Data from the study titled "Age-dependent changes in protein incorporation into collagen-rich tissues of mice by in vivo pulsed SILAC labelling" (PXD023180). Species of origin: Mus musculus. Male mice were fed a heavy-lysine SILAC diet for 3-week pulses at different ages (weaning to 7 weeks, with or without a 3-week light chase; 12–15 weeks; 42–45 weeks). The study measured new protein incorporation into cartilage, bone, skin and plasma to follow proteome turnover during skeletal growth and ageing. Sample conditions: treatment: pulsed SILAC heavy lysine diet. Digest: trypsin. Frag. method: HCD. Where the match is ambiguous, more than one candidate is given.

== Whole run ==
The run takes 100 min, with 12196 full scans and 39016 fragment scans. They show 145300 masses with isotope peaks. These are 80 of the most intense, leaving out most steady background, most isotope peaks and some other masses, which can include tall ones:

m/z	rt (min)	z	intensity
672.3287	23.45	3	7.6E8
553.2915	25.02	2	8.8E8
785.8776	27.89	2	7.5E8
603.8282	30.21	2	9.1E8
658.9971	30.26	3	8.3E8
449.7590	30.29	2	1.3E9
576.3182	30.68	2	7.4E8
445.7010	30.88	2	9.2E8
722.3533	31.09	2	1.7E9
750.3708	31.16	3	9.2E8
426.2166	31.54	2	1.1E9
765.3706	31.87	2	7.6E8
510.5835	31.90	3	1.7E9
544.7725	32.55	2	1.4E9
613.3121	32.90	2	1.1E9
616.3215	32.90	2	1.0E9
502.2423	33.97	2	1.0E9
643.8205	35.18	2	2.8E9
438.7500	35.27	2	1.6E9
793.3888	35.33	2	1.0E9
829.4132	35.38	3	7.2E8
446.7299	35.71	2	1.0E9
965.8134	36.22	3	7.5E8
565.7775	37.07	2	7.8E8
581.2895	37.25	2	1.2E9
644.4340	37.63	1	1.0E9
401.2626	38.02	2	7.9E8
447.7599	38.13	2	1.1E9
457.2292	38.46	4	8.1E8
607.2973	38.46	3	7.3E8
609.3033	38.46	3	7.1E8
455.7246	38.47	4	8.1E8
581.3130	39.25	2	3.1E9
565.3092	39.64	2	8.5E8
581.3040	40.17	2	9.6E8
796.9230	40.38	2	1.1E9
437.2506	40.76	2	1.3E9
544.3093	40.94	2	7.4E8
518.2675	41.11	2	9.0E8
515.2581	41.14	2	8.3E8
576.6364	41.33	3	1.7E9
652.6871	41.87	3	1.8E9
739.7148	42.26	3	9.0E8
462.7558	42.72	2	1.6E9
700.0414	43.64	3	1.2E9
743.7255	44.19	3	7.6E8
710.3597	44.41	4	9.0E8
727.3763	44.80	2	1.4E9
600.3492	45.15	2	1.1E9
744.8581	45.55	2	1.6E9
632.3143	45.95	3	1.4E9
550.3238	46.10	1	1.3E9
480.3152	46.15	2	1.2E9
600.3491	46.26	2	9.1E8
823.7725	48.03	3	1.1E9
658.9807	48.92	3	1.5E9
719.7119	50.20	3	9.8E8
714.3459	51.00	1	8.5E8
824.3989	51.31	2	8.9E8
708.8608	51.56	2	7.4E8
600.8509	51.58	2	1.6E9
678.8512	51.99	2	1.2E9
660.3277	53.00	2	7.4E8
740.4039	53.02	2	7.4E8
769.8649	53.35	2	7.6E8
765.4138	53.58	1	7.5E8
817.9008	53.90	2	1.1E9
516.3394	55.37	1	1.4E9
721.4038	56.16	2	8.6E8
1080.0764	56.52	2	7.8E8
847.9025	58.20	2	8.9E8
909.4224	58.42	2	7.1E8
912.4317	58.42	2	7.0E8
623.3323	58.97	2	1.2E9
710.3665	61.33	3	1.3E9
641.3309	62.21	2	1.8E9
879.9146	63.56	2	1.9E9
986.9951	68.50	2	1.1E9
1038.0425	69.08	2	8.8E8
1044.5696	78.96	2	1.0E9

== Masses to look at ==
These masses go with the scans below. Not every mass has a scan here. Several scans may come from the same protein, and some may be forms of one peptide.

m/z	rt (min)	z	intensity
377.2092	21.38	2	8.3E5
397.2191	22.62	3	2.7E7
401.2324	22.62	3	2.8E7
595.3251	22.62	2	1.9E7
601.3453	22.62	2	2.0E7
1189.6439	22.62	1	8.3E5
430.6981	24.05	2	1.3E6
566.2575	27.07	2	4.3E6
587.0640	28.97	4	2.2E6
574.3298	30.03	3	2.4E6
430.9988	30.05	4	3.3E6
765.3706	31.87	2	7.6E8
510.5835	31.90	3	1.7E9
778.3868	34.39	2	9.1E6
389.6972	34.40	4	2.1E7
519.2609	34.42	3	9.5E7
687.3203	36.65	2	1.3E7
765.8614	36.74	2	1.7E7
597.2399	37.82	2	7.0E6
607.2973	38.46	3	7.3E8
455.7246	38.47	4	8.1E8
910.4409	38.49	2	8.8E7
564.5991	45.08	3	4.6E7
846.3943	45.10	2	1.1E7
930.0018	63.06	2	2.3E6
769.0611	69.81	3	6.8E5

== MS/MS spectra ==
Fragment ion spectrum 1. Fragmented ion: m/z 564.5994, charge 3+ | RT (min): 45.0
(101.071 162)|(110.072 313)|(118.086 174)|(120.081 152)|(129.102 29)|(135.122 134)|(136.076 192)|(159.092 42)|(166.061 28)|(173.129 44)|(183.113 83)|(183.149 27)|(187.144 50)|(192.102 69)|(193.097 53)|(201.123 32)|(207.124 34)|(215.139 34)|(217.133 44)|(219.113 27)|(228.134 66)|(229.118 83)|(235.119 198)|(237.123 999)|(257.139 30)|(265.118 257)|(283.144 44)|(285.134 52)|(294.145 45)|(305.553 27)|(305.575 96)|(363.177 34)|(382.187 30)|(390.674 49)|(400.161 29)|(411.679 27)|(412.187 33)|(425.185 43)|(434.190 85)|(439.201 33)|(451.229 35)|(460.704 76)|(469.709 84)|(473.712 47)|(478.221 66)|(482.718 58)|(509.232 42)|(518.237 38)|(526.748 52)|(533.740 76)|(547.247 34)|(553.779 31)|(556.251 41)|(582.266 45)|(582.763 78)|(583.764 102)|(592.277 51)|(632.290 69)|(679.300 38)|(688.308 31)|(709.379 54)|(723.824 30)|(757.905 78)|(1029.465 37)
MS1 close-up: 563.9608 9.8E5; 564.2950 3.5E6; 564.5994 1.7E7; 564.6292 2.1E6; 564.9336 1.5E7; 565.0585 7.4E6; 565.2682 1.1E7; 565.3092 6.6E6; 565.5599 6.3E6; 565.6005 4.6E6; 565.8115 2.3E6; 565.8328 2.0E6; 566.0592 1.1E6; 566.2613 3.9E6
Proposed sequence: TYFPHFDVSHGSAQV
Posterior probability: 65%
Alternatives: something else 35%
From: Alpha globin 1 (Hba-a1, Q91VB8), if the peptide is right
Ions assigned: 101.071 is imm(Q), 110.072 is imm(H), 118.086 is y1, 120.081 is imm(F), 136.076 is imm(Y), 207.124 is internal PH-CO, 228.134 is y2-H2O, 229.118 is y2-NH3, 235.119 is internal PH, 237.123 is a2, 257.139 is internal HF-CO, 265.118 is b2, 285.134 is internal HF, 382.187 is internal FPH, 400.161 is internal HFD, 412.187 is b3, 509.232 is b4, 583.764 is y11-NH3²⁺, 592.277 is y11²⁺, 632.290 is y12-NH3²⁺, 679.300 is b12-H2O²⁺, 688.308 is b12²⁺, 723.824 is b13²⁺, 1029.465 is y10-NH3

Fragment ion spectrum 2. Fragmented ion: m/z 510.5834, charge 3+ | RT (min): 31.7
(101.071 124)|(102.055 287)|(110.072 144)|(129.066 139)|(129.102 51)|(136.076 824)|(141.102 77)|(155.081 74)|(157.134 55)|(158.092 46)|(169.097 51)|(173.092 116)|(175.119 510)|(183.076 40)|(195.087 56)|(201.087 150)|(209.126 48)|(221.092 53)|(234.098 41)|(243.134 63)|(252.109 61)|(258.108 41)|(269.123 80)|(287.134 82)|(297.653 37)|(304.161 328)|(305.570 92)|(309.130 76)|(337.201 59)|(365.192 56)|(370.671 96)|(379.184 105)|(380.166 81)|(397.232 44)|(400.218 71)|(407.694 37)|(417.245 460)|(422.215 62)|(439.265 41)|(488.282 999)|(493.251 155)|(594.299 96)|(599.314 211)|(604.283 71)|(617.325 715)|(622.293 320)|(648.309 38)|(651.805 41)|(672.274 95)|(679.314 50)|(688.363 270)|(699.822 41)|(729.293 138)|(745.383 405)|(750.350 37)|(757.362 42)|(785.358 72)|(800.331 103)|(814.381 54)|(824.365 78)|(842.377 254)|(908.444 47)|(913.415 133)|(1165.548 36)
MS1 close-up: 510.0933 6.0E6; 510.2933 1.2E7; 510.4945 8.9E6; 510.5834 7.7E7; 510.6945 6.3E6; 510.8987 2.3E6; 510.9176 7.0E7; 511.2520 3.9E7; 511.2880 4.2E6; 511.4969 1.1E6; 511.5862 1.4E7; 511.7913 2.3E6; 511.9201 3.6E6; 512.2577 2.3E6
Proposed sequence: IGGHGAEYGAEALER
Posterior probability: 99%
From: Alpha globin 1 (Hba-a1, Q91VB8)
Ions assigned: 101.071 is internal GA-CO, 102.055 is imm(E), 110.072 is imm(H), 129.066 is internal GA, 136.076 is imm(Y), 158.092 is y1-NH3, 173.092 is internal AE-CO, 175.119 is y1, 183.076 is internal AE-H2O, 195.087 is internal GH, 201.087 is internal AE, 209.126 is y3²⁺, 221.092 is internal YG, 243.134 is internal LE, 252.109 is internal GGH, 258.108 is internal GAE, 287.134 is y2-NH3, 304.161 is y2, 309.130 is internal GGHG, 337.201 is a4, 365.192 is b4, 400.218 is y3-NH3, 417.245 is y3, 422.215 is b5, 488.282 is y4, 493.251 is b6, 594.299 is a7, 599.314 is y5-H2O, 604.283 is b7-H2O, 617.325 is y5, 622.293 is b7, 651.805 is y12²⁺, 688.363 is y6, 699.822 is y14-H2O²⁺, 745.383 is y7, 757.362 is a8, 785.358 is b8, 814.381 is a9, 824.365 is b9-H2O, 842.377 is b9, 908.444 is y8, 913.415 is b10, 1165.548 is y11

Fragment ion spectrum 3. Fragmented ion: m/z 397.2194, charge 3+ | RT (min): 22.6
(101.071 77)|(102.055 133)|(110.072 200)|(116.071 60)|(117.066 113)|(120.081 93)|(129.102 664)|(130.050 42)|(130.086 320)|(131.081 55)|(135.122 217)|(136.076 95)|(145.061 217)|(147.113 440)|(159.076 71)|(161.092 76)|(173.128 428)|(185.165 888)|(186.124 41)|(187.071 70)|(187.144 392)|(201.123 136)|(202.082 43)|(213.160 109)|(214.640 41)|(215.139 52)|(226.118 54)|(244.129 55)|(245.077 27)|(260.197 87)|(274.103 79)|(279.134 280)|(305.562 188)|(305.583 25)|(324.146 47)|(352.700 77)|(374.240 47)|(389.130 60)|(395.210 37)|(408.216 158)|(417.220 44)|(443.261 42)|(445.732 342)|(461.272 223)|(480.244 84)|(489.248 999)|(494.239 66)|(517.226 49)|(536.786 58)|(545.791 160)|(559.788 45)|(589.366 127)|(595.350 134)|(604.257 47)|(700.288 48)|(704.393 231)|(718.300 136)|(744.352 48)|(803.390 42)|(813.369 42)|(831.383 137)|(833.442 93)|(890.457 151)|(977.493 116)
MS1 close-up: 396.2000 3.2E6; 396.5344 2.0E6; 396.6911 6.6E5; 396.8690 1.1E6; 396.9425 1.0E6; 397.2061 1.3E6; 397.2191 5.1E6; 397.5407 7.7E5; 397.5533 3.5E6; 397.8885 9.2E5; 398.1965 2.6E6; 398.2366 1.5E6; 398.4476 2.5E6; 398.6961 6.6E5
Proposed sequence: VLSGEDKSNIK
Posterior probability: 99%
From: Alpha globin 1 (Hba-a1, Q91VB8)
Ions assigned: 102.055 is imm(E), 117.066 is internal SG-CO, 129.102 is y1-H2O, 130.086 is y1-NH3, 145.061 is internal SG, 147.113 is y1, 159.076 is internal GE-CO, 173.128 is internal LS-CO, 185.165 is a2, 187.071 is internal GE, 201.123 is internal LS, 202.082 is internal SN, 213.160 is b2, 244.129 is internal DK, 245.077 is internal ED, 260.197 is y2, 274.103 is internal SGE, 352.700 is y6²⁺, 374.240 is y3, 389.130 is internal SGED, 408.216 is y7-H2O²⁺, 417.220 is y7²⁺, 443.261 is y4-H2O, 445.732 is y8²⁺, 461.272 is y4, 480.244 is y9-H2O²⁺, 489.248 is y9²⁺, 536.786 is y10-H2O²⁺, 545.791 is y10²⁺, 589.366 is y5, 704.393 is y6, 833.442 is y7, 890.457 is y8, 977.493 is y9

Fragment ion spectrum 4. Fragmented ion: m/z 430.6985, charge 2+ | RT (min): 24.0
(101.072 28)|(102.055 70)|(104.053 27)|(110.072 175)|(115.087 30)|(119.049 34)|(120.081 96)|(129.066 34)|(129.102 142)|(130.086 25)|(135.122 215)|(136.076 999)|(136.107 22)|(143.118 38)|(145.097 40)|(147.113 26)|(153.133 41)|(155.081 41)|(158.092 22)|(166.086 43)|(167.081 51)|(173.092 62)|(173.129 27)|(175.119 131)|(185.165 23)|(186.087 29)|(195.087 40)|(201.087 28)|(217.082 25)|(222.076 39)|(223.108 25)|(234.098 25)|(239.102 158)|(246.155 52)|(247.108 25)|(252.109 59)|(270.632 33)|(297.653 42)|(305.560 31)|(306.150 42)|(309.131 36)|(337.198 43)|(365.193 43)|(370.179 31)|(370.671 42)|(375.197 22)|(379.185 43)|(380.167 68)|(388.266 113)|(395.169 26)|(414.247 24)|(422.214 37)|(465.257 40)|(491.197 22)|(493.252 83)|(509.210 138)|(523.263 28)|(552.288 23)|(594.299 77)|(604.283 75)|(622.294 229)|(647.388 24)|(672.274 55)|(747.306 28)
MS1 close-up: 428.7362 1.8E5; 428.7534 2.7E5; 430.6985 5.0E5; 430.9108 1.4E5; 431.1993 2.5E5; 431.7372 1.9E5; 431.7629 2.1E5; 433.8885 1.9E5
Relative to scan 2, this peptide measures about 669.35 Da lighter. Shared peaks include scan 2's b4, b5, b6 and b7. Shifted by that mass: that scan's y8 to 239.102 (y2 here).
Proposed sequence: IGGHGAEYG
Posterior probability: 98%
From: Alpha globin 1 (Hba-a1, Q91VB8)
Ions assigned: 101.072 is internal GA-CO, 102.055 is imm(E), 110.072 is imm(H), 129.066 is internal GA, 136.076 is imm(Y), 143.118 is a2, 173.092 is internal AE-CO, 195.087 is internal GH, 201.087 is internal AE, 239.102 is y2, 252.109 is internal GGH, 309.131 is internal GGHG, 337.198 is a4, 365.193 is b4, 395.169 is internal HGAE, 422.214 is b5, 465.257 is a6, 493.252 is b6, 594.299 is a7, 604.283 is b7-H2O, 622.294 is b7, 672.274 is y7-H2O, 747.306 is y8

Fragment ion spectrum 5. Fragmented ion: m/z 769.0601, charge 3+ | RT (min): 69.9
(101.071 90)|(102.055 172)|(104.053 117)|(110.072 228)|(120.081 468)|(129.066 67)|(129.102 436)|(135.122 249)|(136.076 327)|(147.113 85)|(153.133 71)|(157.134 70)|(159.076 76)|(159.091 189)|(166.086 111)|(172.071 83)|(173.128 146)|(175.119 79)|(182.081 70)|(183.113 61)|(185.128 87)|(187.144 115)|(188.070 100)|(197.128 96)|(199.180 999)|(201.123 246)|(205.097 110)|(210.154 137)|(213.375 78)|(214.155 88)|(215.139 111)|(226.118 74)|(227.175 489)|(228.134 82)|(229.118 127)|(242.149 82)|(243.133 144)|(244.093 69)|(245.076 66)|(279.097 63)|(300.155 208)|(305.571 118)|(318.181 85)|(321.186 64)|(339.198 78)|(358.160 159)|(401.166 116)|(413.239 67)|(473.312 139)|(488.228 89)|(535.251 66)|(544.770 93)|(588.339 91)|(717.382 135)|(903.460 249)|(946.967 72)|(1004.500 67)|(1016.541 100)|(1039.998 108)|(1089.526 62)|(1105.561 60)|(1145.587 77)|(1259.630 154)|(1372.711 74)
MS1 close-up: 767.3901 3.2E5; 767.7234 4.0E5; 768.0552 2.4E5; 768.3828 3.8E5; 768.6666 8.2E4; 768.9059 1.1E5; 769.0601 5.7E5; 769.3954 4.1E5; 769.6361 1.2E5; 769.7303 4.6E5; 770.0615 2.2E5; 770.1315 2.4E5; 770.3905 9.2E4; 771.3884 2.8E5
Proposed sequence: ILADLEDYLNELWEDK(+6.02)EGK(+6.02)
Posterior probability: 99%
From: Eukaryotic translation initiation factor 3 subunit C (Eif3c, Q8R1B4)
Ions assigned: 102.055 is imm(E), 135.122 is y1-H2O, 136.076 is imm(Y), 153.133 is y1, 157.134 is internal LA-CO, 159.091 is imm(W), 185.128 is internal LA, 199.180 is a2, 201.123 is internal DL-CO, 210.154 is y2, 215.139 is internal LE-CO, 227.175 is b2, 228.134 is internal LN, 229.118 is internal DL, 243.133 is internal LE, 244.093 is internal NE, 245.076 is internal ED, 279.097 is internal DY, 300.155 is internal LAD, 321.186 is y3-H2O, 339.198 is y3, 358.160 is internal DLE, 413.239 is b4, 473.312 is y4, 588.339 is y5, 717.382 is y6, 903.460 is y7, 946.967 is y15²⁺, 1016.541 is y8, 1039.998 is y17²⁺, 1145.587 is y9, 1259.630 is y10, 1372.711 is y11

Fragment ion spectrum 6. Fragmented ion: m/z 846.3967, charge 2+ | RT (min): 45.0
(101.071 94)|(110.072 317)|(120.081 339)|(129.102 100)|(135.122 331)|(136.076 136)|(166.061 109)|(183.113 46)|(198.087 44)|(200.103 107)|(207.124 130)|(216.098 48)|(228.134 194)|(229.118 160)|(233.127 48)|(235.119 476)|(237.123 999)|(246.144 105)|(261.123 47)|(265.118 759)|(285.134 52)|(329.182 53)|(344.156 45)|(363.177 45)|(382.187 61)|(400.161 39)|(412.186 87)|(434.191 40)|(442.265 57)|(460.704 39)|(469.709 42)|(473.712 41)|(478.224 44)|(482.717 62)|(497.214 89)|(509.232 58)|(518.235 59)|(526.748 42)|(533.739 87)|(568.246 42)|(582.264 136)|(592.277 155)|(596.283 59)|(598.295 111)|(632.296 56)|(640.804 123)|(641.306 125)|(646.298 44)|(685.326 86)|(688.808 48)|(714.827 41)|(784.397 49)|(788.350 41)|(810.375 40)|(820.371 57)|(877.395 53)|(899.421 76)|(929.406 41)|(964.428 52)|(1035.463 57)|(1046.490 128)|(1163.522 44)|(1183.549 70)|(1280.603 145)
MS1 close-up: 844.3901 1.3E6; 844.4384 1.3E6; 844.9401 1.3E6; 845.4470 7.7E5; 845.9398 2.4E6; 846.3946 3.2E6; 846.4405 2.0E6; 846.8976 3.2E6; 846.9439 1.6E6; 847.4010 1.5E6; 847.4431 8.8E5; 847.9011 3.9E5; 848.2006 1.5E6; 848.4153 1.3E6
Proposed sequence: TYFPHFDVSHGSAQV
Posterior probability: 99%
From: Alpha globin 1 (Hba-a1, Q91VB8)
Ions assigned: 101.071 is imm(Q), 110.072 is imm(H), 120.081 is imm(F), 136.076 is imm(Y), 198.087 is internal GSA-H2O, 200.103 is internal AQ, 207.124 is internal PH-CO, 216.098 is internal GSA, 228.134 is y2-H2O, 229.118 is y2-NH3, 235.119 is internal PH, 237.123 is a2, 246.144 is y2, 265.118 is b2, 285.134 is internal HF, 344.156 is internal GSAQ, 382.187 is internal FPH, 400.161 is internal HFD, 412.186 is b3, 497.214 is internal PHFD, 592.277 is y11²⁺, 596.283 is internal PHFDV, 598.295 is y6, 632.296 is y12-NH3²⁺, 640.804 is y12²⁺, 641.306 is y12²⁺ isotope, 646.298 is b5, 685.326 is y7, 714.827 is b13-H2O²⁺, 784.397 is y8, 899.421 is y9, 1046.490 is y10, 1183.549 is y11, 1280.603 is y12

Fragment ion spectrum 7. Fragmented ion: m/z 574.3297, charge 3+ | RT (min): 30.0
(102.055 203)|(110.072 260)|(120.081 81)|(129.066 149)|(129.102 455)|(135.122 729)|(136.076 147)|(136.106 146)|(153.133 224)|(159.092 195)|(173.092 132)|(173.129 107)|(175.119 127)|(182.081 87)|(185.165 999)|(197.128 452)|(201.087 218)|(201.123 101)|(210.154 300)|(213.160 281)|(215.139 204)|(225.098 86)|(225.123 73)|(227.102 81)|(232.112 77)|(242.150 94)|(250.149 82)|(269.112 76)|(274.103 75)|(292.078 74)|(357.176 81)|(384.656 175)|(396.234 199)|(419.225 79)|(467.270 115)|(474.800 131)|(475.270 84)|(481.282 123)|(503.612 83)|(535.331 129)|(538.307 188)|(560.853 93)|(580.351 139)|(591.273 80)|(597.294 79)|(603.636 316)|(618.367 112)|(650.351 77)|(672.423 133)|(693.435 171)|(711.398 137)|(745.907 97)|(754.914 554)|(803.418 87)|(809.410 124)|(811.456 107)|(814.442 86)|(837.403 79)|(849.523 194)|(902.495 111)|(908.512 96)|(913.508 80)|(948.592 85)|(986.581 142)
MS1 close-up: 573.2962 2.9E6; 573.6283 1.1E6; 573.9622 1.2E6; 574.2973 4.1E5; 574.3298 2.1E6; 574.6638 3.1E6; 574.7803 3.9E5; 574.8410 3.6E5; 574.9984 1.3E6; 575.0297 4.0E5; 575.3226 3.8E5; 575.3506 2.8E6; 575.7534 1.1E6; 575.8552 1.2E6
Relative to scan 3, this peptide measures about 531.33 Da heavier. Shared peaks include scan 3's b2. Shifted by that mass, divided by the ion's charge: scan 3's y6²⁺ to 618.367 (y11²⁺ here), y8²⁺ to 711.398 (y13²⁺ here), y9²⁺ to 754.914 (y14²⁺ here), y10²⁺ to 811.456 (y15²⁺ here).
Proposed sequence: VLSGEDK(+6.02)SNIK(+6.02)AAWGK(+6.02)
Posterior probability: 99%
From: Alpha globin 1 (Hba-a1, Q91VB8)
Ions assigned: 102.055 is imm(E), 135.122 is y1-H2O, 136.106 is y1-NH3, 153.133 is y1, 159.092 is imm(W), 185.165 is a2, 210.154 is y2, 213.160 is b2, 274.103 is internal SGE, 396.234 is y3, 467.270 is y4, 503.612 is y14³⁺, 538.307 is y5, 560.853 is y10²⁺, 618.367 is y11²⁺, 672.423 is y6, 711.398 is y13²⁺, 745.907 is y14-H2O²⁺, 754.914 is y14²⁺, 811.456 is y15²⁺, 986.581 is y9

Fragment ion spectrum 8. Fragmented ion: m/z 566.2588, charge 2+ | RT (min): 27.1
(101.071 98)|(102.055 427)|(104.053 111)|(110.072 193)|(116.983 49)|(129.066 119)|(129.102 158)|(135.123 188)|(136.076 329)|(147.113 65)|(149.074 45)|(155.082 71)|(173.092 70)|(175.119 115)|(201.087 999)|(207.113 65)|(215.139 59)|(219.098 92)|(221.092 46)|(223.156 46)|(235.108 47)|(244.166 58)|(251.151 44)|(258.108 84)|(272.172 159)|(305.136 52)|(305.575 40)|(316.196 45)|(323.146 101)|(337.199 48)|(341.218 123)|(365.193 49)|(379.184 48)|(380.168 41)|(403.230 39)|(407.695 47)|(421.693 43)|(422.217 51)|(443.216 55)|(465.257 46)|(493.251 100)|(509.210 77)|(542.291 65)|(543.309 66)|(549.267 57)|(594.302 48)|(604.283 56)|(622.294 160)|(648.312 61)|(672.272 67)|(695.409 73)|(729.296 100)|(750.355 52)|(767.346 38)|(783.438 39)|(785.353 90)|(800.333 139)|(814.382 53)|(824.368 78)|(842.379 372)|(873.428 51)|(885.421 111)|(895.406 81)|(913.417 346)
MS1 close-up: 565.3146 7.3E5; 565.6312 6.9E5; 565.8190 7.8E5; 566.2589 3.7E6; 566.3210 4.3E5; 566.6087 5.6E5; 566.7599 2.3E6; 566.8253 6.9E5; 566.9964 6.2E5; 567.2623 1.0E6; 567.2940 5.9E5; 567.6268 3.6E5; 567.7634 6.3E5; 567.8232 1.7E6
Compared with scan 4, this peptide measures about 271.12 Da heavier. Recurring here: scan 4's b4, b5, b6 and b7.
Proposed sequence: IGGHGAEYGAEA
Posterior probability: 99%
From: Alpha globin 1 (Hba-a1, Q91VB8)
Ions assigned: 101.071 is internal GA-CO, 102.055 is imm(E), 110.072 is imm(H), 129.066 is internal GA, 136.076 is imm(Y), 201.087 is y2-H2O, 219.098 is y2, 221.092 is internal YG, 258.108 is internal GAE, 323.146 is internal GHGA, 337.199 is a4, 365.193 is b4, 421.693 is b9²⁺, 422.217 is b5, 465.257 is a6, 493.251 is b6, 594.302 is a7, 604.283 is b7-H2O, 622.294 is b7, 767.346 is b8-H2O, 785.353 is b8, 814.382 is a9, 824.368 is b9-H2O, 842.379 is b9, 885.421 is a10, 895.406 is b10-H2O, 913.417 is b10

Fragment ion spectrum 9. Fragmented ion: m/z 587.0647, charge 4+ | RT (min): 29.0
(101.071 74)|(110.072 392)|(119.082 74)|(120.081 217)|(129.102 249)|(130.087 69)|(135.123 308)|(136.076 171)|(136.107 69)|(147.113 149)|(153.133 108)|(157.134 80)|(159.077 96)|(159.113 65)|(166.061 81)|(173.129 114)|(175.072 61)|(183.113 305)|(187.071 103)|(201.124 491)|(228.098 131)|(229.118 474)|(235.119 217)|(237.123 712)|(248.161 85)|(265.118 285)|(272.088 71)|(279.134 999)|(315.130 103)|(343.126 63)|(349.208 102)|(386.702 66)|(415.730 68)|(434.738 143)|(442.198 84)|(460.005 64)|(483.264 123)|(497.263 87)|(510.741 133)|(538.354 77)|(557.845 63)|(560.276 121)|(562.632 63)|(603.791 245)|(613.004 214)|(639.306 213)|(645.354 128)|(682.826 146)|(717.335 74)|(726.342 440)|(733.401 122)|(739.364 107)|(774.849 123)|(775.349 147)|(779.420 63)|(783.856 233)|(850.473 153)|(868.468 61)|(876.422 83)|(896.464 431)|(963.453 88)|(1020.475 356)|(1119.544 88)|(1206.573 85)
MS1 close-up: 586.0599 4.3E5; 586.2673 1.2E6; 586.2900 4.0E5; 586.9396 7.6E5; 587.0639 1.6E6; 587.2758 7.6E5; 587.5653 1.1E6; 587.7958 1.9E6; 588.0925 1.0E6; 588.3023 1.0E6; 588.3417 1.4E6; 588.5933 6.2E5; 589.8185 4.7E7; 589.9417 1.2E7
Proposed sequence: TYFPHFDVSHGSAQVK(+6.02)GHGK(+6.02)K(+6.02)
Posterior probability: 75%
Alternatives: something else 25%
From: Alpha globin 1 (Hba-a1, Q91VB8), if the peptide is right
Ions assigned: 101.071 is imm(Q), 110.072 is imm(H), 120.081 is imm(F), 135.123 is y1-H2O, 136.076 is imm(Y), 136.107 is y1-NH3, 153.133 is y1, 237.123 is a2, 265.118 is b2, 538.354 is y5, 557.845 is y11²⁺, 613.004 is y17³⁺, 645.354 is y18³⁺, 775.349 is b6-H2O, 850.473 is y16²⁺

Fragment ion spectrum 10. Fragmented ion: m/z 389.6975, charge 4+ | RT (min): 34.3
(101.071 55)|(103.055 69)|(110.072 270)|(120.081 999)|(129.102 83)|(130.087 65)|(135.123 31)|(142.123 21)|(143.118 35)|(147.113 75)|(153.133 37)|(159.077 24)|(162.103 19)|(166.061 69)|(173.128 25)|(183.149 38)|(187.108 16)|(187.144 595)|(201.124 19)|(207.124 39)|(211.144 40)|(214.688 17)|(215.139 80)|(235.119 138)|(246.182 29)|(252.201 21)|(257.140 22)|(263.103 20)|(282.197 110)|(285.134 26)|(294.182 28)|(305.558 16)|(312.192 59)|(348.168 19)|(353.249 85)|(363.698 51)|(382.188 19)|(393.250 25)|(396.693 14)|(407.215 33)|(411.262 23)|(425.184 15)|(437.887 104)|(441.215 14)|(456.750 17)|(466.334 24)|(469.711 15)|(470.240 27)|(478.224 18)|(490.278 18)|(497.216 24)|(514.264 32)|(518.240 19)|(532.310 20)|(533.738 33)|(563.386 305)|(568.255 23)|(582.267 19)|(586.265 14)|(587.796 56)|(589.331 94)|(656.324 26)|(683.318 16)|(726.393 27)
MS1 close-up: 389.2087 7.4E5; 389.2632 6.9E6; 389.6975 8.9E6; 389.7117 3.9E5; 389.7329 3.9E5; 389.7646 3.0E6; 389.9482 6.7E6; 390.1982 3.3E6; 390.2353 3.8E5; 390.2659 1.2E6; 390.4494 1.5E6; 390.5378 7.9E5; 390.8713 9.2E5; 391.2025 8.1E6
Proposed sequence: FPHFDVSHGSAQVK
Posterior probability: 99%
From: Alpha globin 1 (Hba-a1, Q91VB8)
Ions assigned: 101.071 is imm(Q), 110.072 is imm(H), 120.081 is imm(F), 129.102 is y1-H2O, 130.087 is y1-NH3, 147.113 is y1, 159.077 is internal SA, 187.108 is internal VS, 207.124 is internal PH-CO, 235.119 is internal PH, 246.182 is y2, 257.140 is internal HF-CO, 263.103 is internal FD, 285.134 is internal HF, 363.698 is y7²⁺, 382.188 is b3, 407.215 is y8²⁺, 437.887 is y12³⁺, 456.750 is y9²⁺, 470.240 is y13³⁺, 497.216 is internal PHFD, 514.264 is y10²⁺, 532.310 is y5, 587.796 is y11²⁺, 589.331 is y6, 656.324 is y12²⁺, 683.318 is internal PHFDVS, 726.393 is y7

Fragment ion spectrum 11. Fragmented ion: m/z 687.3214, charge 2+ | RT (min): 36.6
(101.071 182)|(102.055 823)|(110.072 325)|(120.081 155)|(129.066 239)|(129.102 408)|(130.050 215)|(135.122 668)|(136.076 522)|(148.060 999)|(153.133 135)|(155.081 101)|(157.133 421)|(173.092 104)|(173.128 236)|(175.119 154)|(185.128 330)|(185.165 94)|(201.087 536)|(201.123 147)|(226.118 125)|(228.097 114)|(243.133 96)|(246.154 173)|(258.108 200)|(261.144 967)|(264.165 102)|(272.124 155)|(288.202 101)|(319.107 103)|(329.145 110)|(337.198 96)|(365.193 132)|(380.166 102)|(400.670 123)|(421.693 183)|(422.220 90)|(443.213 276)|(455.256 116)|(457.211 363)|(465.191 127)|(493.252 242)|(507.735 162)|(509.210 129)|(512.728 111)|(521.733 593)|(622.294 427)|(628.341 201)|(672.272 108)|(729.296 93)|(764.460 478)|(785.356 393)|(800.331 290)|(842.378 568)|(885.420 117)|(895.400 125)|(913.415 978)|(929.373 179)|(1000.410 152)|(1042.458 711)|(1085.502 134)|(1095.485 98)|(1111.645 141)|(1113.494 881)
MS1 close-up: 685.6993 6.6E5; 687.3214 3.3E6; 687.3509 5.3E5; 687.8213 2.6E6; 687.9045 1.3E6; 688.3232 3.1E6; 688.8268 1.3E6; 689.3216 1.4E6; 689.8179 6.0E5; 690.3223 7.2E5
Against scan 2, the neutral mass is about 156.10 Da lighter. Shared peaks include that scan's b4, b6, b7, b8, b9 and b10. Shifted by that mass: that scan's y2 to 148.060 (y1 here), y3 to 261.144 (y2 here).
Proposed sequence: IGGHGAEYGAEALE
Posterior probability: 99%
From: Alpha globin 1 (Hba-a1, Q91VB8)
Ions assigned: 101.071 is internal GA-CO, 102.055 is imm(E), 110.072 is imm(H), 129.066 is internal GA, 130.050 is y1-H2O, 136.076 is imm(Y), 148.060 is y1, 157.133 is internal AL-CO, 173.092 is internal AE-CO, 185.128 is internal AL, 201.087 is internal AE, 243.133 is y2-H2O, 258.108 is internal GAE, 261.144 is y2, 272.124 is internal AEA, 329.145 is internal GAEA, 337.198 is a4, 365.193 is b4, 421.693 is b9²⁺, 443.213 is y4-H2O, 457.211 is b10²⁺, 493.252 is b6, 512.728 is b11-H2O²⁺, 521.733 is b11²⁺, 622.294 is b7, 785.356 is b8, 842.378 is b9, 885.420 is a10, 895.400 is b10-H2O, 913.415 is b10, 1042.458 is b11, 1085.502 is a12, 1095.485 is b12-H2O, 1113.494 is b12

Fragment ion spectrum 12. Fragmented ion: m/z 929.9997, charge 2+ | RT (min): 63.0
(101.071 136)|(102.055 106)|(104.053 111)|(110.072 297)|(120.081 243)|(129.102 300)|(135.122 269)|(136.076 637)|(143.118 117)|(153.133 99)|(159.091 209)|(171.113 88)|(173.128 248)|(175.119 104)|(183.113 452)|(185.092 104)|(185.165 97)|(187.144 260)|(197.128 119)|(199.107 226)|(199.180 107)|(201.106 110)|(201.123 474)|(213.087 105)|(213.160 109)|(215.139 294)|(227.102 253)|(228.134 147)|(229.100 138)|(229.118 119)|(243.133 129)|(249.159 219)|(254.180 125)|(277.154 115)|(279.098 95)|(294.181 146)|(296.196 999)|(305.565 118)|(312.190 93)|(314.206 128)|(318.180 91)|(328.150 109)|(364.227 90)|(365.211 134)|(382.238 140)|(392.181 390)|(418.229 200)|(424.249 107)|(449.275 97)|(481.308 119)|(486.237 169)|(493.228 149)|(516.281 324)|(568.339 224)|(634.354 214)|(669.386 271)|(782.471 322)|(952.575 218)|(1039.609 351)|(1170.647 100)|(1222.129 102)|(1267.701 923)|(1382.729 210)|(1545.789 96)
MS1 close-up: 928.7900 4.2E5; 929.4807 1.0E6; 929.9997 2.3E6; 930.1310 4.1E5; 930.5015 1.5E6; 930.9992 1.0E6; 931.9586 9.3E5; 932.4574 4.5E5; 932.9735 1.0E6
Proposed sequence: VTLYDPMSGILTSVQTK(+6.02)
Posterior probability: 99%
From: E3 ubiquitin-protein ligase NEDD4 (Nedd4, P46935)
Ions assigned: 101.071 is imm(Q), 104.053 is imm(M), 135.122 is y1-H2O, 136.076 is imm(Y), 143.118 is internal GI-CO, 153.133 is y1, 171.113 is internal GI, 173.128 is a2, 183.113 is b2-H2O, 185.092 is internal DP-CO, 187.144 is internal TL-CO, 197.128 is internal TL-H2O, 201.106 is internal PM-CO, 201.123 is b2, 213.087 is internal DP, 215.139 is internal TL, 228.134 is internal VQ, 229.100 is internal PM, 249.159 is internal LY-CO, 254.180 is y2, 277.154 is internal LY, 279.098 is internal YD, 296.196 is b3-H2O, 314.206 is b3, 364.227 is y3-H2O, 365.211 is y3-NH3, 382.238 is y3, 392.181 is internal LYD, 481.308 is y4, 486.237 is internal PMSGI, 493.228 is internal TLYD, 568.339 is y5, 634.354 is y12²⁺, 669.386 is y6, 782.471 is y7, 952.575 is y9, 1039.609 is y10, 1170.647 is y11, 1267.701 is y12, 1382.729 is y13, 1545.789 is y14

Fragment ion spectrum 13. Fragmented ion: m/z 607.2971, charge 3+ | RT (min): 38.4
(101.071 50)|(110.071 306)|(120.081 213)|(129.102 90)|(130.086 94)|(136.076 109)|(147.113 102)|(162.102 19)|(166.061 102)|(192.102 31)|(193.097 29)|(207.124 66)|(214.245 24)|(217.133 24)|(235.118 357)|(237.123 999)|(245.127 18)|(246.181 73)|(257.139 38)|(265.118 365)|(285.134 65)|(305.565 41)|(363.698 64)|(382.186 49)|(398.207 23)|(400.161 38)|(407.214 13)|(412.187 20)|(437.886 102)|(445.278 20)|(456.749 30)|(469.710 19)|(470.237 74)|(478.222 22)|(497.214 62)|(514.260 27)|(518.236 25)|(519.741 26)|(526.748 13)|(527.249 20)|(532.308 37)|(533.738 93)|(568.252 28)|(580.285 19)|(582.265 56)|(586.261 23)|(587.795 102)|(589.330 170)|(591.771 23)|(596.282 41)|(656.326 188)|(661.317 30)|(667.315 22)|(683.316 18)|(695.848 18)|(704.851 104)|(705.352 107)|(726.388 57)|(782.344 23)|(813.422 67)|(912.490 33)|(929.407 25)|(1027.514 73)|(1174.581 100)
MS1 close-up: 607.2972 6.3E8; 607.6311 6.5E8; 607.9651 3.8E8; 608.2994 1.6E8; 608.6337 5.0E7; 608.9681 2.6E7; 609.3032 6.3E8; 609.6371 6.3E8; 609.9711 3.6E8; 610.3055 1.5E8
Against scan 6, this peptide measures about 128.09 Da heavier. Shared peaks include that scan's b2 and b3. Shifted by that mass: that scan's y6 to 726.388 (y7 here), y7 to 813.422 (y8 here), y8 to 912.490 (y9 here), y9 to 1027.514 (y10 here), y10 to 1174.581 (y11 here).
Proposed sequence: TYFPHFDVSHGSAQVK
Posterior probability: 99%
From: Alpha globin 1 (Hba-a1, Q91VB8)
Ions assigned: 101.071 is imm(Q), 110.071 is imm(H), 120.081 is imm(F), 129.102 is y1-H2O, 130.086 is y1-NH3, 136.076 is imm(Y), 147.113 is y1, 207.124 is internal PH-CO, 217.133 is internal FP-CO, 235.118 is internal PH, 237.123 is a2, 245.127 is internal FP, 246.181 is y2, 257.139 is internal HF-CO, 265.118 is b2, 285.134 is internal HF, 363.698 is y7²⁺, 382.186 is internal FPH, 398.207 is y8-H2O²⁺, 400.161 is internal HFD, 407.214 is y8²⁺, 412.187 is b3, 445.278 is y4, 456.749 is y9²⁺, 470.237 is y13³⁺, 497.214 is internal PHFD, 514.260 is y10²⁺, 532.308 is y5, 587.795 is y11²⁺, 589.330 is y6, 596.282 is internal PHFDV, 656.326 is y12²⁺, 683.316 is internal PHFDVS, 695.848 is y13-H2O²⁺, 704.851 is y13²⁺, 705.352 is y13²⁺ isotope, 726.388 is y7, 813.422 is y8, 912.490 is y9, 1027.514 is y10, 1174.581 is y11

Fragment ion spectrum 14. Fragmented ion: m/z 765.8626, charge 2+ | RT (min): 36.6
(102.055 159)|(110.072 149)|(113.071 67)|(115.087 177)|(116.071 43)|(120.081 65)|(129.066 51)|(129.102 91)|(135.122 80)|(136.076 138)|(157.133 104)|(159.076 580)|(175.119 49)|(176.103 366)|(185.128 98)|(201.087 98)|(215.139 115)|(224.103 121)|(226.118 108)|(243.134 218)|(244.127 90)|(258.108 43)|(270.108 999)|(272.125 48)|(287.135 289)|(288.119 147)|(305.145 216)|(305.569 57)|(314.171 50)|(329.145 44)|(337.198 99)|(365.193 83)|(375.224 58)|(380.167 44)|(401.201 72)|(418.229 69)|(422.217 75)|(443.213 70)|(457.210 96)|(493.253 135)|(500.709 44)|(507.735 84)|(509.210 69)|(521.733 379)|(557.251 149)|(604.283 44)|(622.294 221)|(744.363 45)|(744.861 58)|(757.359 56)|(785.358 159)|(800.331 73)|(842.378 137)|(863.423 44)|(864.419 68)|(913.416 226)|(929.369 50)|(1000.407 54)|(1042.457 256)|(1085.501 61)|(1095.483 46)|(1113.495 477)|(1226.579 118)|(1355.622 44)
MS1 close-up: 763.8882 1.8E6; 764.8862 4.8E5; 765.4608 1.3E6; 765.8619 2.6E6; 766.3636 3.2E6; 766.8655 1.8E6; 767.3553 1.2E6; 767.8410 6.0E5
Against scan 2, this peptide measures about 0.98 Da heavier. The peaks in common include that scan's b4, b5, b6, b7, b8, b9 and b10. Shifted by that mass: scan 2's y1 to 176.103, y2 to 305.145, y3 to 418.229.
Proposed sequence: IGGHGAEYGAEALER(+0.98)
Posterior probability: 90%
From: Alpha globin 1 (Hba-a1, Q91VB8)
Ions assigned: 102.055 is imm(E), 110.072 is imm(H), 129.066 is internal GA, 136.076 is imm(Y), 157.133 is internal AL-CO, 159.076 is y1-NH3, 176.103 is y1, 185.128 is internal AL, 201.087 is internal AE, 215.139 is internal LE-CO, 243.134 is internal LE, 258.108 is internal GAE, 272.125 is internal AEA, 287.135 is y2-H2O, 288.119 is y2-NH3, 305.145 is y2, 314.171 is internal EAL, 329.145 is internal GAEA, 337.198 is a4, 365.193 is b4, 401.201 is y3-NH3, 418.229 is y3, 422.217 is b5, 443.213 is internal EALE, 457.210 is b10²⁺, 493.253 is b6, 521.733 is b11²⁺, 557.251 is b12²⁺, 604.283 is b7-H2O, 622.294 is b7, 757.359 is a8, 785.358 is b8, 842.378 is b9, 913.416 is b10, 1042.457 is b11, 1085.501 is a12, 1095.483 is b12-H2O, 1113.495 is b12, 1226.579 is b13, 1355.622 is b14

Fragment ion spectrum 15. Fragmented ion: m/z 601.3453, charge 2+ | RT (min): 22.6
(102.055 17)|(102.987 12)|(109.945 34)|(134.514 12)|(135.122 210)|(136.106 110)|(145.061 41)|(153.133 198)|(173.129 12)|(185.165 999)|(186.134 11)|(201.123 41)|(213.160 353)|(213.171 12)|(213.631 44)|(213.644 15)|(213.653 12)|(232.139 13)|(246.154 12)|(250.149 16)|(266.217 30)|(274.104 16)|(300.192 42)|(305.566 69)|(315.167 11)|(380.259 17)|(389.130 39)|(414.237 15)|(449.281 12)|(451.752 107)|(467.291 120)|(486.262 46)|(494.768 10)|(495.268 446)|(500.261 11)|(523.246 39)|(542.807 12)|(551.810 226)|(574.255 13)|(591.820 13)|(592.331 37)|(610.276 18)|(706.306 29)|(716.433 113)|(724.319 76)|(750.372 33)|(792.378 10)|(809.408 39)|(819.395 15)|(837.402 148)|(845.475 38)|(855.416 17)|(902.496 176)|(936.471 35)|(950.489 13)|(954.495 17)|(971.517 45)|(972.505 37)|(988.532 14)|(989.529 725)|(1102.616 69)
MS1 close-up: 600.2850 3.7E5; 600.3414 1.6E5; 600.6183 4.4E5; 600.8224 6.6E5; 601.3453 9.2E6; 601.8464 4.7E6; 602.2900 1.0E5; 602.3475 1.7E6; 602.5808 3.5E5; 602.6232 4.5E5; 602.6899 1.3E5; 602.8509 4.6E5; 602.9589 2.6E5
Relative to scan 3, this peptide measures about 12.04 Da heavier. Shared peaks include that scan's b2. Shifted by that mass, divided by the ion's charge: that scan's y6 to 716.433, y7 to 845.475, y8 to 902.496, y8²⁺ to 451.752, y9 to 989.529.
Proposed sequence: VLSGEDK(+6.02)SNIK(+6.02)
Posterior probability: 99%
From: Alpha globin 1 (Hba-a1, Q91VB8)
Ions assigned: 102.055 is imm(E), 135.122 is y1-H2O, 136.106 is y1-NH3, 145.061 is internal SG, 153.133 is y1, 173.129 is internal LS-CO, 185.165 is a2, 201.123 is internal LS, 213.160 is b2, 250.149 is internal DK(+6.02), 266.217 is y2, 274.104 is internal SGE, 300.192 is b3, 315.167 is internal SNI, 380.259 is y3, 389.130 is internal SGED, 414.237 is y7-H2O²⁺, 449.281 is y4-H2O, 451.752 is y8²⁺, 467.291 is y4, 495.268 is y9²⁺, 542.807 is y10-H2O²⁺, 551.810 is y10²⁺, 716.433 is y6, 845.475 is y7, 902.496 is y8, 936.471 is b9, 971.517 is y9-H2O, 972.505 is y9-NH3, 989.529 is y9, 1102.616 is y10

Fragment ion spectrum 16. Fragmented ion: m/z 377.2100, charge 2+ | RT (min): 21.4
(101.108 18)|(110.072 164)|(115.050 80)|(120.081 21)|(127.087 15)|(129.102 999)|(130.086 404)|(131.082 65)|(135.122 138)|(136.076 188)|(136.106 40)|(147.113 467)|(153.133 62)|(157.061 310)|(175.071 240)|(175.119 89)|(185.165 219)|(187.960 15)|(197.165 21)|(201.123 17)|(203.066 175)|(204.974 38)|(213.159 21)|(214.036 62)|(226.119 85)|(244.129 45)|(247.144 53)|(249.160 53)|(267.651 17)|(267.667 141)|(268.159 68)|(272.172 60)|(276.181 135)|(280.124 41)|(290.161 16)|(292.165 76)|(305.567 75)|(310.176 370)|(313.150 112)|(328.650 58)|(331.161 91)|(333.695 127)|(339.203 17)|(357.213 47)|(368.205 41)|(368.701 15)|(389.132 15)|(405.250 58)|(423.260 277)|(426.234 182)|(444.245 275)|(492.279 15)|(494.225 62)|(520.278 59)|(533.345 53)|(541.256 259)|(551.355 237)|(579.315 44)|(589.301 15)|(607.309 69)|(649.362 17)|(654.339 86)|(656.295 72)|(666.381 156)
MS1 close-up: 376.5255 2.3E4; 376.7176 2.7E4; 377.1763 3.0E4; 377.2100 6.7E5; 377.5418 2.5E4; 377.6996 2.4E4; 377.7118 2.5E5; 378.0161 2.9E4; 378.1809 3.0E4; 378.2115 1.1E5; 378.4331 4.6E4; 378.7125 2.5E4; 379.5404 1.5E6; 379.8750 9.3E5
Relative to scan 15, this peptide measures about 448.27 Da lighter. Recurring here: that scan's b2 and y1. Shifted by that mass: that scan's y6 to 268.159 (y2 here), y9 to 541.256 (y5 here), y10 to 654.339 (y6 here).
Proposed sequence: VLSGEDK(+6.02)
Posterior probability: 75%
Alternatives: something else 25%
From: Alpha globin 1 (Hba-a1, Q91VB8), if the peptide is right
Ions assigned: 135.122 is y1-H2O, 136.106 is y1-NH3, 153.133 is y1, 185.165 is a2, 213.159 is b2, 268.159 is y2, 339.203 is b4-H2O, 357.213 is b4, 368.205 is prec-H2O²⁺, 541.256 is y5, 654.339 is y6

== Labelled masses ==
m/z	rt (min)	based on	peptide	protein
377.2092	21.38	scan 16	VLSGEDK(+6.02) (uncertain)	Hba-a1, if the peptide is right
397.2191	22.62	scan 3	VLSGEDKSNIK	Hba-a1
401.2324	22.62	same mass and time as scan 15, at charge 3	VLSGEDK(+6.02)SNIK(+6.02)	Hba-a1
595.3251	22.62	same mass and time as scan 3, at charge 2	VLSGEDKSNIK	Hba-a1
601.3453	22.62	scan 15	VLSGEDK(+6.02)SNIK(+6.02)	Hba-a1
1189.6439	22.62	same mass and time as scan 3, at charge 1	VLSGEDKSNIK	Hba-a1
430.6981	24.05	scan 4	IGGHGAEYG	Hba-a1
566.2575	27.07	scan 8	IGGHGAEYGAEA	Hba-a1
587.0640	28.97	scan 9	TYFPHFDVSHGSAQVK(+6.02)GHGK(+6.02)K(+6.02) (uncertain)	Hba-a1, if the peptide is right
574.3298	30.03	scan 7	VLSGEDK(+6.02)SNIK(+6.02)AAWGK(+6.02)	Hba-a1
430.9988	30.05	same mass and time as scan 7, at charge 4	VLSGEDK(+6.02)SNIK(+6.02)AAWGK(+6.02)	Hba-a1
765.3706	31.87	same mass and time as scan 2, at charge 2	IGGHGAEYGAEALER	Hba-a1
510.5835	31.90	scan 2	IGGHGAEYGAEALER	Hba-a1
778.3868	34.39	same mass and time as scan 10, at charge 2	FPHFDVSHGSAQVK	Hba-a1
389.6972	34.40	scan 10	FPHFDVSHGSAQVK	Hba-a1
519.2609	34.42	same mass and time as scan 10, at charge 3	FPHFDVSHGSAQVK	Hba-a1
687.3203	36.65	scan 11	IGGHGAEYGAEALE	Hba-a1
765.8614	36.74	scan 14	IGGHGAEYGAEALER(+0.98)	Hba-a1
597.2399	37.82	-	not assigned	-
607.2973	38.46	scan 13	TYFPHFDVSHGSAQVK	Hba-a1
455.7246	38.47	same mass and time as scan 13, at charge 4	TYFPHFDVSHGSAQVK	Hba-a1
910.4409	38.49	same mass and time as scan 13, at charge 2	TYFPHFDVSHGSAQVK	Hba-a1
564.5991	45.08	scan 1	TYFPHFDVSHGSAQV (uncertain)	Hba-a1, if the peptide is right
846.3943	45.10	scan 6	TYFPHFDVSHGSAQV	Hba-a1
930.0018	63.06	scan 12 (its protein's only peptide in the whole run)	VTLYDPMSGILTSVQTK(+6.02)	Nedd4 (rests on one peptide)
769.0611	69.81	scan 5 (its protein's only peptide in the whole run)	ILADLEDYLNELWEDK(+6.02)EGK(+6.02)	Eif3c (rests on one peptide)

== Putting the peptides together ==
- Scans 2, 3, 4, 6, 7, 8, 10, 11, 13, 14 and 15: 9 peptides of Alpha globin 1 (Hba-a1, Q91VB8). These scans cover residues 2-32 and 42-57 of its 142 residues. Scans 1, 9 and 16 may belong here too.